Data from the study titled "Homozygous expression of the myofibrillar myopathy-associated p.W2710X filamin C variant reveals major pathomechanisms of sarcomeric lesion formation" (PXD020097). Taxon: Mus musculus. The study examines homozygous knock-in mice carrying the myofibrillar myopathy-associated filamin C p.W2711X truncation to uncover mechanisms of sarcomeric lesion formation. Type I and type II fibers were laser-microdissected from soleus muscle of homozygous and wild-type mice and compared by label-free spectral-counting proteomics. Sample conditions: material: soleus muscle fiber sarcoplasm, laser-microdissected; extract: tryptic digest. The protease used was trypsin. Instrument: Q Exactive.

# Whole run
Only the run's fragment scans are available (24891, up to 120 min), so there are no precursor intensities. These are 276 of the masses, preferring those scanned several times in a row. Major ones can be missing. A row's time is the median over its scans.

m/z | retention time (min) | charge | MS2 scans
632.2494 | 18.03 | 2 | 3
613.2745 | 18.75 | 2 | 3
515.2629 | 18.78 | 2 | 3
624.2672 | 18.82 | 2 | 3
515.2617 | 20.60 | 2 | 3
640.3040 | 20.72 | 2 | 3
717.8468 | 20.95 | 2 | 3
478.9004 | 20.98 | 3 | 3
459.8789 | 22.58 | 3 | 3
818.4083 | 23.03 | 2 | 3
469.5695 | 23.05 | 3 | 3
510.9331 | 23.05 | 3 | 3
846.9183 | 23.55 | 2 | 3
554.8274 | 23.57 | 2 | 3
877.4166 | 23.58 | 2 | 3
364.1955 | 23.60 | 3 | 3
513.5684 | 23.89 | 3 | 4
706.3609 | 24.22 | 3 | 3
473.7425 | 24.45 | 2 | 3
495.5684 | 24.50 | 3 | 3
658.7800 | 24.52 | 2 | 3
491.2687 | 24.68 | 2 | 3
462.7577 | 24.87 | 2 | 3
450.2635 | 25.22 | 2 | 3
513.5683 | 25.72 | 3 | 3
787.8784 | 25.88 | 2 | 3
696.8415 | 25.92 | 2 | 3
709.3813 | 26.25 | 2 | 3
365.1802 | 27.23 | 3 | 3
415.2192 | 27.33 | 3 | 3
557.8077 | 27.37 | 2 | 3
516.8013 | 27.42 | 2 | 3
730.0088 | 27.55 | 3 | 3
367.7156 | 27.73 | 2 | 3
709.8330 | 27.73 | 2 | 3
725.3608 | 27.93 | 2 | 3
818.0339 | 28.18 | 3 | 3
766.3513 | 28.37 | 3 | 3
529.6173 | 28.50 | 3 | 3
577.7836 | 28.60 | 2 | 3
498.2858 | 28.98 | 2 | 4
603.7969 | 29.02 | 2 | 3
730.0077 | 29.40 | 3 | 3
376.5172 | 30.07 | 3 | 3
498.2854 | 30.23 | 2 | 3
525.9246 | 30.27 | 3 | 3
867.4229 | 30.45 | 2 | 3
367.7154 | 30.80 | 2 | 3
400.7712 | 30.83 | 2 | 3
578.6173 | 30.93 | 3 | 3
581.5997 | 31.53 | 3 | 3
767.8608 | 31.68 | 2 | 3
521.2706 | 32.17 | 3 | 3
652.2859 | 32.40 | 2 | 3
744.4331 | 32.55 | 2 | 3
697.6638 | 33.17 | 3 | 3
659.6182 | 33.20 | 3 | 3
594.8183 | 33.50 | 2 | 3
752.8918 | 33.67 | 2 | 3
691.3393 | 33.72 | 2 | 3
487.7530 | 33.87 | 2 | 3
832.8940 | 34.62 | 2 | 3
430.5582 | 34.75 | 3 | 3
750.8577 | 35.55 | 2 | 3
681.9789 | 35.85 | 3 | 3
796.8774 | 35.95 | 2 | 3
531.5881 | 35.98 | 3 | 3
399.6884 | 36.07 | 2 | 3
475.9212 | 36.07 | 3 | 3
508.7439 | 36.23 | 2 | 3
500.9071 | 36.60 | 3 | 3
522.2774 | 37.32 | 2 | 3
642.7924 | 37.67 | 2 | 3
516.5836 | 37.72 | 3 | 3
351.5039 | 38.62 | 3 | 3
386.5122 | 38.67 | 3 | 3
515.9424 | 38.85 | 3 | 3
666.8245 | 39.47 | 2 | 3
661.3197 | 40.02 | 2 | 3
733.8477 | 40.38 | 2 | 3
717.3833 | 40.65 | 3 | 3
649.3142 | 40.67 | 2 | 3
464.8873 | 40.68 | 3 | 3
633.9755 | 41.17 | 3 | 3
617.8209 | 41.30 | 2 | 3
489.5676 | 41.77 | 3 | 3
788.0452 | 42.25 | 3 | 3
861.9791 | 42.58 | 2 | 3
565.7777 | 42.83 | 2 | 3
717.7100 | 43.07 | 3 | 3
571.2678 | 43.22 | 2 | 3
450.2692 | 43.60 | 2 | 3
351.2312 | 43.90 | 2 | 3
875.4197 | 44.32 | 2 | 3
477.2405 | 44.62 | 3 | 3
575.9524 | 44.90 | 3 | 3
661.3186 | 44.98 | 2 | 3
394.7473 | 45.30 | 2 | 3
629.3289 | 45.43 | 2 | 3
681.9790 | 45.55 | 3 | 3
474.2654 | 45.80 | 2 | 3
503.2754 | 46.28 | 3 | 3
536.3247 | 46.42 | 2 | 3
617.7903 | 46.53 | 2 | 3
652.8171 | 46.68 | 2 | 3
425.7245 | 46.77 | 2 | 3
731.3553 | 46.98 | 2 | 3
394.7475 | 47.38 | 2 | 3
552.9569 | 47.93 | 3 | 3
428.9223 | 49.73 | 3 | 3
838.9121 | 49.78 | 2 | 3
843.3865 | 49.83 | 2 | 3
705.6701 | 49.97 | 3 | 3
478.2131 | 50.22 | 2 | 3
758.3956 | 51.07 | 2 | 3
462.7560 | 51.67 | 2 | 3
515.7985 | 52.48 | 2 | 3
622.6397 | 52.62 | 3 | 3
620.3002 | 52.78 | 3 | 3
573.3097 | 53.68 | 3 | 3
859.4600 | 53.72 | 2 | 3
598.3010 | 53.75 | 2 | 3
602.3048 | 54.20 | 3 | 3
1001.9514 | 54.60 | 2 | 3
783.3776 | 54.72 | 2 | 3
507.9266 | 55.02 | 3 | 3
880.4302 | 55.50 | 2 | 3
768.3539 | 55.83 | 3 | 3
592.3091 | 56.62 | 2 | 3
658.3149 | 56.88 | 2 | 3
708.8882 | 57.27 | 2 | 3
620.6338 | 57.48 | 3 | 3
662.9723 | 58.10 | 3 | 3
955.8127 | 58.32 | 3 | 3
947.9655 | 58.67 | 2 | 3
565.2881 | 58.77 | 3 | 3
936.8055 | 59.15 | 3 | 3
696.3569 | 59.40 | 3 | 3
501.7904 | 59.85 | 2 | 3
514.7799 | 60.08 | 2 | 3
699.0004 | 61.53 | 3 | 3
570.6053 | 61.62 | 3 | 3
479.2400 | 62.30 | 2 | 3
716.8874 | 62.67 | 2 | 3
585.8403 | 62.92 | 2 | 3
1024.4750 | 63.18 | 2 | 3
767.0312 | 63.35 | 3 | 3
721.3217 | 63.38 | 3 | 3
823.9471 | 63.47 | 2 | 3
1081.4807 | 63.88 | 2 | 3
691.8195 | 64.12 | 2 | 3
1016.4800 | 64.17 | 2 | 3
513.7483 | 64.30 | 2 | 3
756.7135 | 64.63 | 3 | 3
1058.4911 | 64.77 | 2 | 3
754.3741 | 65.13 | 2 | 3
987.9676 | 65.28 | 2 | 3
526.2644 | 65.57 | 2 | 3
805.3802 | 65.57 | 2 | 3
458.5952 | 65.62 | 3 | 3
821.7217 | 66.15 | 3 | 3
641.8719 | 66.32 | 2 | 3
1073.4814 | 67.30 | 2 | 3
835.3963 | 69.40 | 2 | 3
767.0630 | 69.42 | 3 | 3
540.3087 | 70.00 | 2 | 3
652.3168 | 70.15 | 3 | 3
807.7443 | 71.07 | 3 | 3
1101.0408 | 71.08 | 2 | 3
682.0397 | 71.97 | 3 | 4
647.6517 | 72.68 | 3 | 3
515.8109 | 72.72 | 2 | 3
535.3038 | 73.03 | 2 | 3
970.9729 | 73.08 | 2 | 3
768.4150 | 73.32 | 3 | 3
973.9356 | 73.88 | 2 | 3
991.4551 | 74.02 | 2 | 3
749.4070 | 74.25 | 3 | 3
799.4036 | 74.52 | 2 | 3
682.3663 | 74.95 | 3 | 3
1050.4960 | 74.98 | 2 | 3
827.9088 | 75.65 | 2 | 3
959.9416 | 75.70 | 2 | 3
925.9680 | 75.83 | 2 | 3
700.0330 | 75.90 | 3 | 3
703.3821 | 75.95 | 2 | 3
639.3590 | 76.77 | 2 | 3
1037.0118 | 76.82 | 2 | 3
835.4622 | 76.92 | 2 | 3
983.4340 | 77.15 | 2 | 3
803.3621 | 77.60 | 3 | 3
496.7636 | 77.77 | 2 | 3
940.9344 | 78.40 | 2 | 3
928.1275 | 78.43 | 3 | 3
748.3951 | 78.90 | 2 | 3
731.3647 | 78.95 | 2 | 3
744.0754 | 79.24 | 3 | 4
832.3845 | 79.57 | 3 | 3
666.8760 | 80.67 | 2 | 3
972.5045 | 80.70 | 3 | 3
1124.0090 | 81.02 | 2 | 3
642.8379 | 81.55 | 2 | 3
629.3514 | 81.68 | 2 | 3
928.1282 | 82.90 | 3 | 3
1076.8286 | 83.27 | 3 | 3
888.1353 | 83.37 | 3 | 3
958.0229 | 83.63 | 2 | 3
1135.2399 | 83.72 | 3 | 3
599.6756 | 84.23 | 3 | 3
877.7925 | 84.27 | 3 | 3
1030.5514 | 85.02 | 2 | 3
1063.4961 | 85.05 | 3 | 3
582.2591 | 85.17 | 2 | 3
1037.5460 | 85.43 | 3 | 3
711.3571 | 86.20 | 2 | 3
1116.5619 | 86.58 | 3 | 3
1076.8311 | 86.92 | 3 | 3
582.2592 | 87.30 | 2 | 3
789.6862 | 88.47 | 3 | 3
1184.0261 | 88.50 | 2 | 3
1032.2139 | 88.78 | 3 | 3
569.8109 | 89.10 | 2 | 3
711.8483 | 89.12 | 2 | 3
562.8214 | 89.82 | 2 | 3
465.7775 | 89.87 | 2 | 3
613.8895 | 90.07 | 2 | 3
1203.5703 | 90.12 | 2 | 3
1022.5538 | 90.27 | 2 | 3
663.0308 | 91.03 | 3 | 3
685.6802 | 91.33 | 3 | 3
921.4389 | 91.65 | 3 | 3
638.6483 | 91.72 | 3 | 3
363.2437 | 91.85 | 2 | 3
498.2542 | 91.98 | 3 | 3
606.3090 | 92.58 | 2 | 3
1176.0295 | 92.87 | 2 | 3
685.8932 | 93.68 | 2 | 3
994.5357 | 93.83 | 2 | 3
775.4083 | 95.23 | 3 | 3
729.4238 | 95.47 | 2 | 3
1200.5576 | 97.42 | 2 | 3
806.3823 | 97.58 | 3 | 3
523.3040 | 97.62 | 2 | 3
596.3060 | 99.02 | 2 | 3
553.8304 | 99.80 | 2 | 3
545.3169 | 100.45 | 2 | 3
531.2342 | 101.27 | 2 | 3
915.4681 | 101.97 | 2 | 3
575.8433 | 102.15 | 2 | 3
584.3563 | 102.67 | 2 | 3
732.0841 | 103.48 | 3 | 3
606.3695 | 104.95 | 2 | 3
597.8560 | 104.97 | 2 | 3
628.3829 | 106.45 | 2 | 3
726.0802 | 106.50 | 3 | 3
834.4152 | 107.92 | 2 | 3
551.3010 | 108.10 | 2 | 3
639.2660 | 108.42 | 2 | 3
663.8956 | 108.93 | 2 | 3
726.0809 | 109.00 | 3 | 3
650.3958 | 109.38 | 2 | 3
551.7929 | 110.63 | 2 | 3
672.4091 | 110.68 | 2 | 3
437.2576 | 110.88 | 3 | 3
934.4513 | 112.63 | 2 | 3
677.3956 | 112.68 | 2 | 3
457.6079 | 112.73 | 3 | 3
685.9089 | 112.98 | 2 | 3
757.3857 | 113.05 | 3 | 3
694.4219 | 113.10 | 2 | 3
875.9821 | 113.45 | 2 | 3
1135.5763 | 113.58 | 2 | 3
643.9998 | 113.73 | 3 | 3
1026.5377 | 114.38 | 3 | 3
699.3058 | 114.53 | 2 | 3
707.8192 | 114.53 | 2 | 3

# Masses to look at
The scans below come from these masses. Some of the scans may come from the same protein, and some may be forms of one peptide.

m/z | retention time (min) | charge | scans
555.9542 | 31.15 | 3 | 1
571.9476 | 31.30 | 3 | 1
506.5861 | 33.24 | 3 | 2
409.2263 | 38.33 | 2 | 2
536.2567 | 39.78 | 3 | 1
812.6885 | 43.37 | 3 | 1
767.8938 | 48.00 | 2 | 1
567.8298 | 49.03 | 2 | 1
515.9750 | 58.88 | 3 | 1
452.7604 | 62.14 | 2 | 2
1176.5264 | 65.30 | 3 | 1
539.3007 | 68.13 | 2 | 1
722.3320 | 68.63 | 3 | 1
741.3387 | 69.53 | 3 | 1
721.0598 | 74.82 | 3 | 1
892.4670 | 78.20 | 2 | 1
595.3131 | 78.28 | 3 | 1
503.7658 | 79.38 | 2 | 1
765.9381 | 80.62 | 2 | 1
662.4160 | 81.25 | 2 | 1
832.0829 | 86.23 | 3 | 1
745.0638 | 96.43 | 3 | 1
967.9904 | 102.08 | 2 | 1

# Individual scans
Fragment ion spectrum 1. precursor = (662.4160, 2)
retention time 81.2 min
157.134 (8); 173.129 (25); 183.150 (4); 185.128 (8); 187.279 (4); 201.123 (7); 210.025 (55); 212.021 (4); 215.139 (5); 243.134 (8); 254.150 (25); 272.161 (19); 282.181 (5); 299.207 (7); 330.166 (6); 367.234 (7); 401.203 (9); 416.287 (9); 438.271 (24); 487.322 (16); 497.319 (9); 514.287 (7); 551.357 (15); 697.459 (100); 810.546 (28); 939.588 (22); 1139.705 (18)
Ion assignments:
416.287,y(3) +K[Formyl]LK
487.322,y(4) +A
697.459,y(6) +PL
810.546,y(7) +I
939.588,y(8) +E
1139.705,y(10) +SL
185.128,b(2) +IA
272.161,b(3) +S
514.287,b(5) +LE
254.150,b(3)-H2O
367.234,b(4)-H2O
157.134,a(2)
173.129,int(SL-CO)
201.123,int(SL)
215.139,int(LE-CO)
243.134,int(LE)
282.181,int(PLA)
330.166,int(SLE)
401.203,int(ASLE)
438.271,int(PLAK[Formyl])
551.357,int(PLAK[Formyl]L)
Hits:
1) IASLEIPLAK[Formyl]LK [strong]

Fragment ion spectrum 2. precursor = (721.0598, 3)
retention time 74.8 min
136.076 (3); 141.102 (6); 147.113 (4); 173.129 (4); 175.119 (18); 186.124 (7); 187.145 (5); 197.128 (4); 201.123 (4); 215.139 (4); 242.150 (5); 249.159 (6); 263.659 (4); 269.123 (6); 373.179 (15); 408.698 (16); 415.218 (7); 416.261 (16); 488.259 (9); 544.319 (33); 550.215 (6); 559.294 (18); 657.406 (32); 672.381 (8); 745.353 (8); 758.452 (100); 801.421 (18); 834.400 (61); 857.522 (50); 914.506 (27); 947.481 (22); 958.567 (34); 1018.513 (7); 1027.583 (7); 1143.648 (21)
Ion assignments:
175.119,y(1) +R
416.261,y(4) +AAV
544.319,y(5) +Q
657.406,y(6) +L
758.452,y(7) +T
857.522,y(8) +V
958.567,y(9) +T
1143.648,y(11) +GQ
186.124,b(1) +[Carbamidomethyl]-K
834.400,b(7)
947.481,b(8) +L
1018.513,b(9) +A
745.353,b(6)-H2O
373.179,b(6)-H2O²⁺
408.698,b(7)-H2O²⁺
173.129,int(TV-CO)
187.145,int(TL-CO)
197.128,int(TL-H2O)
201.123,int(TV)
215.139,int(TL)
242.150,int(LQ)
Hits:
1) [Carbamidomethyl]-KVDDFTALAGQTVTLQAAVR [moderate]
2) K[Carbamidomethyl]VDDFTALAGQTVTLQAAVR [very weak]
The site of the modification is ambiguous.

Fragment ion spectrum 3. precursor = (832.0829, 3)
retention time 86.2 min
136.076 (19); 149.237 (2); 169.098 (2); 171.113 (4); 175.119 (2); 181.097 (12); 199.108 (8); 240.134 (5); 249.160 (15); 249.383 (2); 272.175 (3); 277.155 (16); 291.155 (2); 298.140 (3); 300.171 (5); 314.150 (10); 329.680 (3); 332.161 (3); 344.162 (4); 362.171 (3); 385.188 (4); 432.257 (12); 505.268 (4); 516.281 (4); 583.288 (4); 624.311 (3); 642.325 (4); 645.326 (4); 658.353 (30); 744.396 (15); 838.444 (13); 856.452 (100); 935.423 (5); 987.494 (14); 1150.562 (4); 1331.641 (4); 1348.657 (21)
Ion assignments:
175.119,y(1) +R
432.257,y(4) +AVS
658.353,y(6) +PE
329.680,y(6)²⁺
856.452,y(8) +PT
987.494,y(9) +M
1150.562,y(10) +Y
1348.657,y(12) +PT
277.155,b(2) +LY
505.268,b(4) +VE
744.396,b(7) +PAA
838.444,y(8)-H2O
1331.641,y(12)-NH3
249.160,a(2)
169.098,int(PA)
171.113,int(AV)
181.097,int(PT-H2O)
199.108,int(PT)
240.134,int(PAA)
298.140,int(EPA)
314.150,int(PFS-H2O)
332.161,int(PFS)
344.162,int(PTY-H2O)
362.171,int(PTY)
136.076,immonium Y
Hits:
1) LYVEPAAPFSAPTYMPTPEAVSR [strong]

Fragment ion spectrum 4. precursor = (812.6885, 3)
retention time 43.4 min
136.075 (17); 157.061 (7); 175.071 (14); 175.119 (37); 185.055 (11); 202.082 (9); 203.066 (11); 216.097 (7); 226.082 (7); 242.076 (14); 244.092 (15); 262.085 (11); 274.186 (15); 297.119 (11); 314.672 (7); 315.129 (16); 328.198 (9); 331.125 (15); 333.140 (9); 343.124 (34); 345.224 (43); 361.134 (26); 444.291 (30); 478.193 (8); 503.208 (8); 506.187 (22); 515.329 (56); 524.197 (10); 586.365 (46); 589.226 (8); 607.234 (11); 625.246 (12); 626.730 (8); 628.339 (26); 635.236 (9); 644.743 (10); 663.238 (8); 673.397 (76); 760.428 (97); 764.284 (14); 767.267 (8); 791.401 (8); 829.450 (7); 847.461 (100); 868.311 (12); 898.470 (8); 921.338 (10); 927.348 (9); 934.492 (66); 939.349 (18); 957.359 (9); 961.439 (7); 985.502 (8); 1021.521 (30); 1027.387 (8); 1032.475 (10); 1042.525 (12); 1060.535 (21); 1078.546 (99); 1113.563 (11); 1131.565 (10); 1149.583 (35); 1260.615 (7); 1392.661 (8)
Ion assignments:
175.119,y(1) +R
274.186,y(2) +V
345.224,y(3) +A
444.291,y(4) +V
515.329,y(5) +A
586.365,y(6) +A
673.397,y(7) +S
760.428,y(8) +S
847.461,y(9) +S
934.492,y(10) +S
1021.521,y(11) +S
1078.546,y(12) +G
1149.583,y(13) +A
1392.661,y(15) +NE
203.066,b(2) +DS
361.134,b(4) +GT
524.197,b(5) +Y
625.246,b(6) +T
957.359,b(9) +C[Carbamidomethyl]TA
328.198,y(3)-NH3
829.450,y(9)-H2O
1060.535,y(12)-H2O
1131.565,y(13)-H2O
1260.615,y(14)-H2O
185.055,b(2)-H2O
242.076,b(3)-H2O
343.124,b(4)-H2O
506.187,b(5)-H2O
607.234,b(6)-H2O
767.267,b(7)-H2O
868.311,b(8)-H2O
939.349,b(9)-H2O
175.071,a(2)
333.140,a(4)
202.082,int(SN)
216.097,int(AGS)
226.082,int(NE-H2O)
244.092,int(NE)
262.085,int(TC[Carbamidomethyl])
297.119,int(NEA-H2O)
315.129,int(NEA)
331.125,int(SNE)
136.075,immonium Y
Hits:
1) DSGTYTC[Carbamidomethyl]TASNEAGSSSSSAAVAVR [very strong]

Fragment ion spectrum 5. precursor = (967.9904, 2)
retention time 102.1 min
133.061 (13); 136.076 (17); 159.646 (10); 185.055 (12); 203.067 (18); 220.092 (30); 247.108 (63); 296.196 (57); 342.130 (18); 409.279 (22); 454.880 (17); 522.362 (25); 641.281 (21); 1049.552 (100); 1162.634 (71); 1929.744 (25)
Ion assignments:
133.061,y(1) +N
220.092,y(2) +S
409.279,b(4)
522.362,b(5) +L
1049.552,b(10)
1162.634,b(11) +I
203.067,y(2)-NH3
296.196,int(PVV)
342.130,int(PED)
641.281,int(PEDEGI)
136.076,immonium Y
Hits:
1) IPVVLPEDEGIYTAFASN [strong]

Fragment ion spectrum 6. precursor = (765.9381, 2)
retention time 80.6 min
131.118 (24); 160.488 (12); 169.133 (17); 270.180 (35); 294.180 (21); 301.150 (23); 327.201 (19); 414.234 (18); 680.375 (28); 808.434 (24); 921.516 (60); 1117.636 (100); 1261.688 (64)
Ion assignments:
294.180,y(2) +FK
680.375,y(5) +VTW
808.434,y(6) +Q
921.516,y(7) +I
1117.636,y(9) +PV
1261.688,y(11) +GS
270.180,b(2) +LK[Formyl]
327.201,b(3) +G
414.234,b(4) +S
301.150,int(K[Formyl]GS)
Hits:
1) LK[Formyl]GSPVIQVTWFK [moderate]
2) [Formyl]-LKGSPVIQVTWFK [very weak]
The site of the modification is ambiguous.

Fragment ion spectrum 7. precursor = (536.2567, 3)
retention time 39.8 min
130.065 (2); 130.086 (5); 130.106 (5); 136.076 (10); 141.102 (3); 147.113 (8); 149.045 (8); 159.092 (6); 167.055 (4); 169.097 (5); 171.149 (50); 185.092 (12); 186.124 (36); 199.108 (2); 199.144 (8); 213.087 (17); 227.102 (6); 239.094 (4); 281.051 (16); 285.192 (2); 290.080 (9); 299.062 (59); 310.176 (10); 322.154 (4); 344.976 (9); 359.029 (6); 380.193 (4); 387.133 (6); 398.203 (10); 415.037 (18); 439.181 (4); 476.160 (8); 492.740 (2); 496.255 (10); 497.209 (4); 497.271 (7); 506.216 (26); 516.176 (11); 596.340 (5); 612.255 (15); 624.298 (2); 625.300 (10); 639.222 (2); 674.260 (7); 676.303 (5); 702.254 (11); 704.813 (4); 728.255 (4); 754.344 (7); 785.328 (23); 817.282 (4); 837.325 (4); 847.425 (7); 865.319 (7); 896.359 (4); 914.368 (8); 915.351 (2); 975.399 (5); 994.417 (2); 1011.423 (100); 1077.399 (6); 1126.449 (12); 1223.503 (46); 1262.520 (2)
Ion assignments:
147.113,y(1) +K
310.176,y(2) +Y
496.255,y(3) +W
625.300,y(4) +E
785.328,y(5) +C[Carbamidomethyl]
914.368,y(6) +E
1011.423,y(7) +P
506.216,y(7)²⁺
1126.449,y(8) +D
1223.503,y(9) +P
612.255,y(9)²⁺
676.303,y(10)²⁺ +K
704.813,y(11)²⁺ +G
754.344,y(12)²⁺ +V
199.144,b(2) +VV
596.340,b(6)
130.086,y(1)-NH3
896.359,y(6)-H2O
497.209,y(7)-H2O²⁺
171.149,a(2)
185.092,int(PD-CO)
186.124,int(GK)
199.108,int(PE-CO)
213.087,int(PD)
227.102,int(PE)
285.192,int(VGK)
290.080,int(EC[Carbamidomethyl])
387.133,int(PEC[Carbamidomethyl])
398.203,int(GKPD)
439.181,int(PDPE)
476.160,int(C[Carbamidomethyl]EW)
516.176,int(PEC[Carbamidomethyl]E)
639.222,int(C[Carbamidomethyl]EWY)
702.254,int(PEC[Carbamidomethyl]EW)
728.255,int(PDPEC[Carbamidomethyl]E)
865.319,int(PEC[Carbamidomethyl]EWY)
136.076,immonium Y
159.092,immonium W
Hits:
1) VVGKPDPEC[Carbamidomethyl]EWYK [very strong]

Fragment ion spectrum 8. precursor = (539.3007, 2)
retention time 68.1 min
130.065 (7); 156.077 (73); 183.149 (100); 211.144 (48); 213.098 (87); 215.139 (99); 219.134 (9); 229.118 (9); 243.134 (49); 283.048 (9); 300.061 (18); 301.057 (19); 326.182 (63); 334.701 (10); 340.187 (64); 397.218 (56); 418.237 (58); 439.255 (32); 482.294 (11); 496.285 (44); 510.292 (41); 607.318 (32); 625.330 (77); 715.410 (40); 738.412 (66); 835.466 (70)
Ion assignments:
156.077,y(1) +H
213.098,y(2) +G
326.182,y(3) +L
397.218,y(4) +A
496.285,y(5) +V
625.330,y(6) +E
738.412,y(7) +L
835.466,y(8) +P
418.237,y(8)²⁺
243.134,b(2) +IE
340.187,b(3) +P
607.318,y(6)-H2O
215.139,a(2)
183.149,int(PL-CO)
211.144,int(PL)
229.118,int(EV)
439.255,int(PLEV)
510.292,int(PLEVA)
Hits:
1) IEPLEVALGH [very strong]

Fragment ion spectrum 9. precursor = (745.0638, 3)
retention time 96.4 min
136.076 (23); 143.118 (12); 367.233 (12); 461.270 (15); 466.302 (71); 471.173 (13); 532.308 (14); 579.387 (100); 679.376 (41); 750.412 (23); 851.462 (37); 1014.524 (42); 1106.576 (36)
Ion assignments:
461.270,y(4)
532.308,y(5) +A
679.376,y(6) +F
750.412,y(7) +A
851.462,y(8) +T
1014.524,y(9) +Y
367.233,b(3) +[Carbamidomethyl]-IPV
466.302,b(4) +V
579.387,b(5) +L
1106.576,b(10)
143.118,a(1)
471.173,int(PEDE)
136.076,immonium Y
Hits:
1) [Carbamidomethyl]-IPVVLPEDEGIYTAFASNIK [moderate]

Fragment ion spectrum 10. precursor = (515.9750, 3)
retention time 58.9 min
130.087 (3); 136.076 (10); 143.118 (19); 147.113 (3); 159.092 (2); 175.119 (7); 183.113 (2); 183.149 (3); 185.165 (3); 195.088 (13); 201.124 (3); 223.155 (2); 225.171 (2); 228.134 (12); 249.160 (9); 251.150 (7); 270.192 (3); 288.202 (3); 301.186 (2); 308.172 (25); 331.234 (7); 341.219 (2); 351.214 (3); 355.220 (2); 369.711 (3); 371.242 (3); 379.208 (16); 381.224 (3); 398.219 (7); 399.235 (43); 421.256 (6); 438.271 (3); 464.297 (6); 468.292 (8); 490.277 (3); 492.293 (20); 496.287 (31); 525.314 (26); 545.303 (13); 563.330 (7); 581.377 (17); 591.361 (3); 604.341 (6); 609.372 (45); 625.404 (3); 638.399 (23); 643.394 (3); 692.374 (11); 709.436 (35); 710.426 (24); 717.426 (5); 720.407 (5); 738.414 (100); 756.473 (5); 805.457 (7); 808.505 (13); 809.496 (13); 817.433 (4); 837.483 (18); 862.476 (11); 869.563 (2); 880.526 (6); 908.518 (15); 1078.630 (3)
Ion assignments:
147.113,y(1) +K
331.234,y(3) +LA
468.292,y(4) +H
525.314,y(5) +G
638.399,y(6) +L
709.436,y(7) +A
355.220,y(7)²⁺
808.505,y(8) +V
270.192,b(2) +RI
399.235,b(3) +E
496.287,b(4) +P
609.372,b(5) +L
738.414,b(6) +E
369.711,b(6)²⁺
837.483,b(7) +V
908.518,b(8) +A
1078.630,b(10) +LG
130.087,y(1)-NH3
201.124,y(2)-NH3
381.224,b(3)-H2O
591.361,b(5)-H2O
720.407,b(6)-H2O
371.242,a(3)
581.377,a(5)
880.526,a(8)
195.088,int(GH)
223.155,int(HL-CO)
251.150,int(HL)
308.172,int(LGH)
341.219,int(VALG)
379.208,int(ALGH)
421.256,int(LGHL)
Hits:
1) RIEPLEVALGHLAK [very strong]

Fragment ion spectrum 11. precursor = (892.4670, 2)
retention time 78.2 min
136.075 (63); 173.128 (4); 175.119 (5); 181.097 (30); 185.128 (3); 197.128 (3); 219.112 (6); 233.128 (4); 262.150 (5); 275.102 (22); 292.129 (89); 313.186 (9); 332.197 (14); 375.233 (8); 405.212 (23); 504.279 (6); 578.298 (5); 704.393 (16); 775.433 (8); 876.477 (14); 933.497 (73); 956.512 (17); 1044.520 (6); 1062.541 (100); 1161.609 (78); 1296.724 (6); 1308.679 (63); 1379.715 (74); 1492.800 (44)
Ion assignments:
175.119,y(1) +R
262.150,y(2) +S
375.233,y(3) +I
504.279,y(4) +E
704.393,y(6) +SL
775.433,y(7) +A
876.477,y(8) +T
933.497,y(9) +G
1062.541,y(10) +E
1161.609,y(11) +V
1308.679,y(12) +F
1379.715,y(13) +A
1492.800,y(14) +I
292.129,b(2) +YQ
405.212,b(3) +I
275.102,b(2)-NH3
185.128,int(IA)
219.112,int(AF)
313.186,int(QIA)
332.197,int(IAF)
136.075,immonium Y
Hits:
1) YQIAFVEGTASLEISR [very strong]

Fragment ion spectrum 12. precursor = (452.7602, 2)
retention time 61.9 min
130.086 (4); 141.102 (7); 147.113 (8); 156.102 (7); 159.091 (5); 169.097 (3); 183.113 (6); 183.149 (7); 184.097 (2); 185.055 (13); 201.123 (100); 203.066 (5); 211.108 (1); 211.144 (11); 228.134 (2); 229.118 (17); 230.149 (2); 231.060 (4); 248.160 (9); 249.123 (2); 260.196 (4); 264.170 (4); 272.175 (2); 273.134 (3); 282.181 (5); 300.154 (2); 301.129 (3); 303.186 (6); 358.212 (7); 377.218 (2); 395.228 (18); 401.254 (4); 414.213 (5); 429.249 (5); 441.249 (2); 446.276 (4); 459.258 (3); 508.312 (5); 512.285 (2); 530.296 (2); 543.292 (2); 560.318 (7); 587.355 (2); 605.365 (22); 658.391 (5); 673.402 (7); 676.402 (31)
Ion assignments:
147.113,y(1) +K
248.160,y(2) +T
395.228,y(3) +F
508.312,y(4) +L
605.365,y(5) +P
303.186,y(5)²⁺
676.402,y(6) +A
229.118,b(2) +DI
300.154,b(3) +A
130.086,y(1)-NH3
230.149,y(2)-H2O
377.218,y(3)-H2O
587.355,y(5)-H2O
658.391,y(6)-H2O
211.108,b(2)-H2O
201.123,a(2)
141.102,int(AP-CO)
169.097,int(AP)
183.149,int(PL-CO)
211.144,int(PL)
249.123,int(FT)
282.181,int(IAP)
358.212,int(PLF)
429.249,int(APLF)
459.258,int(PLFT)
Hits:
1) DIAPLFTK [very strong]

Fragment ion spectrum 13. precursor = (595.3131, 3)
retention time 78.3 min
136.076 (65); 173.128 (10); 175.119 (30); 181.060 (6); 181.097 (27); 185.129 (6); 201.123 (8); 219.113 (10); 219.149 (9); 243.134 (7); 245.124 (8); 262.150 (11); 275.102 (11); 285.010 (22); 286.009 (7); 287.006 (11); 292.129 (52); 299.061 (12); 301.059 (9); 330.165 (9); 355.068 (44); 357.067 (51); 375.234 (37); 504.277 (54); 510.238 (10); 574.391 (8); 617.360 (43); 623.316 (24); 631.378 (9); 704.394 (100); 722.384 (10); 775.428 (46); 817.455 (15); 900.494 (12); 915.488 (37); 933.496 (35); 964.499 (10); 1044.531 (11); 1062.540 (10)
The same neutral mass as scan 11, in a different charge state and at about the same time. The peaks in common include scan 11's y(1), y(2), y(3), y(4), y(6), y(7), y(9) and y(10).
Ion assignments:
175.119,y(1) +R
262.150,y(2) +S
375.234,y(3) +I
504.277,y(4) +E
617.360,y(5) +L
704.394,y(6) +S
775.428,y(7) +A
933.496,y(9) +GT
1062.540,y(10) +E
292.129,b(2) +YQ
623.316,b(5) +IAF
722.384,b(6) +V
245.124,y(2)-NH3
915.488,y(9)-H2O
1044.531,y(10)-H2O
275.102,b(2)-NH3
173.128,int(SL-CO)
185.129,int(IA)
201.123,int(SL)
219.113,int(AF)
243.134,int(LE)
330.165,int(SLE)
136.076,immonium Y
Hits:
1) YQIAFVEGTASLEISR [very strong]

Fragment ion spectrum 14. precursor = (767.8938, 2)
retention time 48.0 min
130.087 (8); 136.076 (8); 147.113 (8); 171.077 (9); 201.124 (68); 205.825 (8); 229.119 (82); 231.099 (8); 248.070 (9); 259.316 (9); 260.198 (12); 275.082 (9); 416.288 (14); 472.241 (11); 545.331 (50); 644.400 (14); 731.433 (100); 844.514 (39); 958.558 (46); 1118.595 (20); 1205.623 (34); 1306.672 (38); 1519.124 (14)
Ion assignments:
147.113,y(1) +K
260.198,y(2) +I
416.288,y(3) +K[Formyl]
545.331,y(4) +E
644.400,y(5) +V
731.433,y(6) +S
844.514,y(7) +L
958.558,y(8) +N
1118.595,y(9) +C[Carbamidomethyl]
1205.623,y(10) +S
1306.672,y(11) +T
229.119,b(2) +VE
130.087,y(1)-NH3
201.124,a(2)
231.099,int(ET)
248.070,int(SC[Carbamidomethyl])
275.082,int(C[Carbamidomethyl]N)
472.241,int(SVEK[Formyl])
Hits:
1) VETSC[Carbamidomethyl]NLSVEK[Formyl]IK [strong]

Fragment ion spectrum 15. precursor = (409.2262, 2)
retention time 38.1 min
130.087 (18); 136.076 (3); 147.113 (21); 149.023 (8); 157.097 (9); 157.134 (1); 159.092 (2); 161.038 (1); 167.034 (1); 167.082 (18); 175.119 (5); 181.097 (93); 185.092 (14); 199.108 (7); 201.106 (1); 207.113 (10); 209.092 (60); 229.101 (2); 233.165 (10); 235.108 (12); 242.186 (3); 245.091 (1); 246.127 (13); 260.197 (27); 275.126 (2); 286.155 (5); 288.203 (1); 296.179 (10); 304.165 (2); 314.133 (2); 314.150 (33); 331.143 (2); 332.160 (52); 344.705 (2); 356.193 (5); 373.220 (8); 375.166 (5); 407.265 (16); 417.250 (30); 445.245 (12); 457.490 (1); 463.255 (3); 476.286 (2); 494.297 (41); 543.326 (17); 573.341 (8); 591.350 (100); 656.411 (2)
Ion assignments:
147.113,y(1) +K
260.197,y(2) +I
407.265,y(3) +F
494.297,y(4) +S
591.350,y(5) +P
296.179,y(5)²⁺
344.705,y(6)²⁺ +P
130.087,y(1)-NH3
242.186,y(2)-H2O
476.286,y(4)-H2O
573.341,y(5)-H2O
209.092,b(2)-H2O
199.108,a(2)
157.097,int(PS-CO)
167.082,int(PS-H2O)
185.092,int(PS)
207.113,int(SF-CO)
235.108,int(SF)
314.150,int(PSF-H2O)
332.160,int(PSF)
445.245,int(PSFI)
Hits:
1) EPPSFIK [very strong]

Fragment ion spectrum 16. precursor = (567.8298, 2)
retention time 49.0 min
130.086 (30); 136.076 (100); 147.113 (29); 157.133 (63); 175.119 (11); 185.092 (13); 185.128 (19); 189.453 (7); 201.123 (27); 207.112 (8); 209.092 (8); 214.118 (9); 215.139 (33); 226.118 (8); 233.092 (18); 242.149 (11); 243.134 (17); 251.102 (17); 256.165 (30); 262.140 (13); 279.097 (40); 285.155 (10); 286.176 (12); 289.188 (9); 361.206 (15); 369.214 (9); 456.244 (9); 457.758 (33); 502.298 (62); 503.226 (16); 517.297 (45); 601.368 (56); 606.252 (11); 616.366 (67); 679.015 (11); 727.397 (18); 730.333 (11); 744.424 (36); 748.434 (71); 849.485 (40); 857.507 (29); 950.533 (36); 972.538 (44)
Ion assignments:
147.113,y(1) +K
289.188,y(3) +AA
502.298,y(5) +GK[Formyl]
601.368,y(6) +V
748.434,y(7) +F
849.485,y(8) +T
950.533,y(9) +T
185.128,b(2) +AL
286.176,b(3) +T
130.086,y(1)-NH3
201.123,y(2)-NH3
369.214,b(4)-H2O
157.133,a(2)
285.155,int(GK[Formyl]A)
Hits:
1) ALTTFVGK[Formyl]AAK [strong]

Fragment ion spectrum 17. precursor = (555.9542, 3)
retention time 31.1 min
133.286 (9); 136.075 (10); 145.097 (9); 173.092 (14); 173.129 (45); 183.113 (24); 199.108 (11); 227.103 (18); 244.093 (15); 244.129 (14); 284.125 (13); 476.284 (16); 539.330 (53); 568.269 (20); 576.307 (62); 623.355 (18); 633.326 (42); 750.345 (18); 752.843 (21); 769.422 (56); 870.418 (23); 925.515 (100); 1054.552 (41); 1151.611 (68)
Ion assignments:
539.330,y(4)
769.422,y(6) +TE
925.515,y(8) +GV
1054.552,y(9) +E
1151.611,y(10) +P
576.307,y(10)²⁺
633.326,y(11)²⁺ +N
183.113,b(2)-H2O
173.129,a(2)
145.097,int(TA-CO)
173.092,int(TA)
199.108,int(PE-CO)
227.103,int(PE)
244.093,int(EN)
284.125,int(PEG)
Hits:
1) VTAENPEGVTEHK[Formyl]VK [very weak]

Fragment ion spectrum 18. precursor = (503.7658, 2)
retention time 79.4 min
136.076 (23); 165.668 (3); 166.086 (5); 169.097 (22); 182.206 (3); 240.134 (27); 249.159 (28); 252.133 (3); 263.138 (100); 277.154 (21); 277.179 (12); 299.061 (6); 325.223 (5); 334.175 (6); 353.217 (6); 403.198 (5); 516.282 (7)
Ion assignments:
166.086,y(1) +F
263.138,y(2) +P
334.175,y(3) +A
277.154,b(2) +LY
249.159,a(2)
169.097,int(PA)
240.134,int(PAA)
136.076,immonium Y
Hits:
1) LYVEPAAPF [very strong]

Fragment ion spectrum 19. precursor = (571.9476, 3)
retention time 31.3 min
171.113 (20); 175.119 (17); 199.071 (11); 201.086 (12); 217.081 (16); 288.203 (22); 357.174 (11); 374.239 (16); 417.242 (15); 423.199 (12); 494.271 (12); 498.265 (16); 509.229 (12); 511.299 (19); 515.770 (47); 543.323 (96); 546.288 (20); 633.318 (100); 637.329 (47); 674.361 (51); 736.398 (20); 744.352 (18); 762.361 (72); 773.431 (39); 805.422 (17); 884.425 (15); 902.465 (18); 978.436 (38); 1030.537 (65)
Ion assignments:
175.119,y(1) +R
288.203,y(2) +L
417.242,y(3) +E
546.288,y(4) +E
633.318,y(5) +S
762.361,y(6) +E
978.436,y(8) +SE
637.329,b(5)
736.398,b(6) +V
744.352,y(6)-H2O
805.422,b(7)-H2O
199.071,int(SE-H2O)
217.081,int(SE)
494.271,int(HEKV)
Hits:
1) [Formyl]-ITHEKVSEESEELR [weak]
2) ITHEK[Formyl]VSEESEELR [weak]
The site of the modification is ambiguous.

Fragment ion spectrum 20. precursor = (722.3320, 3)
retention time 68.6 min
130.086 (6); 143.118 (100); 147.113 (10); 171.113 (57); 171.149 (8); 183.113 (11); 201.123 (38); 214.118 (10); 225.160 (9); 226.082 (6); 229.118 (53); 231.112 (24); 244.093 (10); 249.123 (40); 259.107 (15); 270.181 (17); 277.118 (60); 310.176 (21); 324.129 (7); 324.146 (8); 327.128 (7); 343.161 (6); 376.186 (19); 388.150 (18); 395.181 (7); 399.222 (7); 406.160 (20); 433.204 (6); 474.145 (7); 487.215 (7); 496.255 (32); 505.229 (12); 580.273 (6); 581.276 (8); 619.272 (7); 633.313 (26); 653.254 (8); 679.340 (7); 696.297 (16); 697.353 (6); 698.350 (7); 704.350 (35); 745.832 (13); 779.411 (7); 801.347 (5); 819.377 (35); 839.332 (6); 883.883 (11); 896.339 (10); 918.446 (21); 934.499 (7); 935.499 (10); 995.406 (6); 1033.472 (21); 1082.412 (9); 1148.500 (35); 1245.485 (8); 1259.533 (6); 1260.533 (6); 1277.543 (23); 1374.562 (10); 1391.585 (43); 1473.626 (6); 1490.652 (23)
Ion assignments:
147.113,y(1) +K
310.176,y(2) +Y
496.255,y(3) +W
633.313,y(4) +H
704.350,y(5) +A
819.377,y(6) +D
918.446,y(7) +V
1033.472,y(8) +D
1148.500,y(9) +D
1277.543,y(10) +E
1391.585,y(11) +N
696.297,y(11)²⁺
1490.652,y(12) +V
745.832,y(12)²⁺
883.883,y(14)²⁺ +FE
171.113,b(2) +AV
270.181,b(3) +V
399.222,b(4) +E
130.086,y(1)-NH3
1259.533,y(10)-H2O
1374.562,y(11)-NH3
1473.626,y(12)-NH3
801.347,y(13)-H2O²⁺
143.118,a(2)
201.123,int(VE-CO)
214.118,int(VN)
226.082,int(NE-H2O)
229.118,int(VE)
244.093,int(NE)
249.123,int(EF-CO)
259.107,int(EF-H2O)
277.118,int(EF)
324.129,int(DAH)
324.146,int(HW)
343.161,int(EVN)
376.186,int(VEF)
388.150,int(EFE-H2O)
395.181,int(AHW)
406.160,int(EFE)
474.145,int(NEDD)
505.229,int(VEFE)
1260.533,y(10)-H2O 13C
Hits:
1) AVVEFEVNEDDVDAHWYK [very strong]

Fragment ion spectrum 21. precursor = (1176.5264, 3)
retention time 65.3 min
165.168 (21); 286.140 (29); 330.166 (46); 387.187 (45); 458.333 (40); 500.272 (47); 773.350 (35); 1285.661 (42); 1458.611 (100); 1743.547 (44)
Ion assignments:
458.333,y(4)
1285.661,y(12)
330.166,b(3) +LTD
500.272,b(5) +VA
286.140,int(DVA)
387.187,int(TDVA)
Hits:
1) LTDVAIEDSGEYM[Oxidation]C[Carbamidomethyl]EAQNEAGSDHC[Carbamidomethyl]TGIVIVK [weak]

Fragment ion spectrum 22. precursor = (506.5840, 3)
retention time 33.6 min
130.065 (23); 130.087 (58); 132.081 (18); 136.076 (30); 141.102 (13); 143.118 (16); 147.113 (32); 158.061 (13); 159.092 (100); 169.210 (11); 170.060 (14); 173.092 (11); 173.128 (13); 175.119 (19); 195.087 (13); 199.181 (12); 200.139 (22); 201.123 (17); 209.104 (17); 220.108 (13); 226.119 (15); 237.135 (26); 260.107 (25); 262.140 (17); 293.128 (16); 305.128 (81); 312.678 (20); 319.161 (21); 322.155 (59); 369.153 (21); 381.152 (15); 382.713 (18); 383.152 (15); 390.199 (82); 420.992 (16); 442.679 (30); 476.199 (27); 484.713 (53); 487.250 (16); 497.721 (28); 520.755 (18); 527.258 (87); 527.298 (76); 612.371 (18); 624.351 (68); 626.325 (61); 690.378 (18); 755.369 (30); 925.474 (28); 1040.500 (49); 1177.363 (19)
Ion assignments:
147.113,y(1) +K
262.140,y(2) +D
319.161,y(3) +G
390.199,y(4) +A
527.258,y(5) +H
626.325,y(6) +V
755.369,y(7) +E
925.474,y(9) +GI
1040.500,y(10) +D
520.755,y(10)²⁺
130.087,y(1)-NH3
322.155,a(2)
209.104,int(HA)
237.135,int(VH)
381.152,int(HAGD)
136.076,immonium Y
159.092,immonium W
Hits:
1) WYKDGIEVHAGDK [very strong]

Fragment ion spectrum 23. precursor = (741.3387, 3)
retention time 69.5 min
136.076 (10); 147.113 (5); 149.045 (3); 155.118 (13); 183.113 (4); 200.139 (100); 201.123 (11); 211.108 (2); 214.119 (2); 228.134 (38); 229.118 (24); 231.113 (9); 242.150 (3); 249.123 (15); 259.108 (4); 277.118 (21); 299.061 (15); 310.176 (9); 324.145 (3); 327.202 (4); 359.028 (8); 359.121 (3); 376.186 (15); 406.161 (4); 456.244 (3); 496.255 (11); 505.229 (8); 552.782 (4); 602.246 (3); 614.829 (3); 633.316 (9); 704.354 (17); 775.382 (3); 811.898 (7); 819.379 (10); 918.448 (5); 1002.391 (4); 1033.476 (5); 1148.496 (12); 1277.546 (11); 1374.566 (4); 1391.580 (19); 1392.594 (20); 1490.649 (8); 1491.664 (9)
Compared with scan 20, this peptide measures about 57.02 Da heavier. Shared peaks include that scan's y(5), y(6), y(7), y(8), y(9), y(10), y(11) and y(12). Moved by the same mass: that scan's b(2) to 228.134, b(3) to 327.202, b(4) to 456.244.
Ion assignments:
147.113,y(1) +K
310.176,y(2) +Y
496.255,y(3) +W
633.316,y(4) +H
704.354,y(5) +A
819.379,y(6) +D
918.448,y(7) +V
1033.476,y(8) +D
1148.496,y(9) +D
1277.546,y(10) +E
1391.580,y(11) +N
1490.649,y(12) +V
228.134,b(2) +[Carbamidomethyl]-AV
327.202,b(3) +V
456.244,b(4) +E
1374.566,y(11)-NH3
200.139,a(2)
201.123,int(VE-CO)
211.108,int(VE-H2O)
214.119,int(VN)
229.118,int(VE)
249.123,int(EF-CO)
259.108,int(EF-H2O)
277.118,int(EF)
324.145,int(HW)
359.121,int(NED)
376.186,int(VEF)
406.161,int(EFE)
505.229,int(VEFE)
136.076,immonium Y
1392.594,y(11) 13C
1491.664,y(12) 13C
Hits:
1) [Carbamidomethyl]-AVVEFEVNEDDVDAHWYK [moderate]

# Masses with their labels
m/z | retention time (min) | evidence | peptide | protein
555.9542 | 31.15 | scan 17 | VTAENPEGVTEHK[Formyl]VK (only a guess) | Ttn, if the peptide is right
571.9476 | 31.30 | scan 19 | [Formyl]-ITHEKVSEESEELR (site uncertain) | Ttn
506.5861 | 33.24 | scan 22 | WYKDGIEVHAGDK | Ttn
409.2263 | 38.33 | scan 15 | EPPSFIK | Ttn
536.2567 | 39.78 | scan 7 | VVGKPDPEC[Carbamidomethyl]EWYK | Ttn
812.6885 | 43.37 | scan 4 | DSGTYTC[Carbamidomethyl]TASNEAGSSSSSAAVAVR | Ttn
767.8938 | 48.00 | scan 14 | VETSC[Carbamidomethyl]NLSVEK[Formyl]IK | Ttn
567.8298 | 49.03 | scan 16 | ALTTFVGK[Formyl]AAK | Ttn
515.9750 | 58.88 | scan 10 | RIEPLEVALGHLAK | Ttn
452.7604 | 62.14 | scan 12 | DIAPLFTK | Ttn
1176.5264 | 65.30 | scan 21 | LTDVAIEDSGEYM[Oxidation]C[Carbamidomethyl]EAQNEAGSDHC[Carbamidomethyl]TGIVIVK (uncertain) | Ttn, if the peptide is right
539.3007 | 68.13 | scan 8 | IEPLEVALGH | Ttn
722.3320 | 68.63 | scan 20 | AVVEFEVNEDDVDAHWYK | Ttn
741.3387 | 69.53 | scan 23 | [Carbamidomethyl]-AVVEFEVNEDDVDAHWYK (uncertain) | Ttn, if the peptide is right
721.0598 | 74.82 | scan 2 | [Carbamidomethyl]-KVDDFTALAGQTVTLQAAVR (site uncertain) | Ttn
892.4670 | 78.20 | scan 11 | YQIAFVEGTASLEISR | Ttn
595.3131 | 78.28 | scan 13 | YQIAFVEGTASLEISR | Ttn
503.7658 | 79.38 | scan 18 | LYVEPAAPF | Ttn
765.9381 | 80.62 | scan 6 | LK[Formyl]GSPVIQVTWFK (site uncertain) | Ttn
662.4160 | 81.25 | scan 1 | IASLEIPLAK[Formyl]LK | Ttn
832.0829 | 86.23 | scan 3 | LYVEPAAPFSAPTYMPTPEAVSR | Ttn
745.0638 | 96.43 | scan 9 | [Carbamidomethyl]-IPVVLPEDEGIYTAFASNIK (uncertain) | Ttn, if the peptide is right
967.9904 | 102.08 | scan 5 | IPVVLPEDEGIYTAFASN | Ttn

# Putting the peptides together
- Scans 1, 2, 3, 4, 5, 6, 7, 8, 10, 11, 12, 13, 14, 15, 16, 18, 19, 20 and 22: 18 peptides of Titin (Ttn, A2ASS6). These scans cover residues 1353-1370, 1381-1403, 1991-2004, 2107-2119, 2213-2225, 2528-2540, 3170-3187, 4349-4362, 4447-4457, 4586-4622, 4649-4661, 4717-4723, 4817-4836, 4998-5005 and 5047-5062 of its 35213 residues. Scans 9, 17, 21 and 23 may belong here too.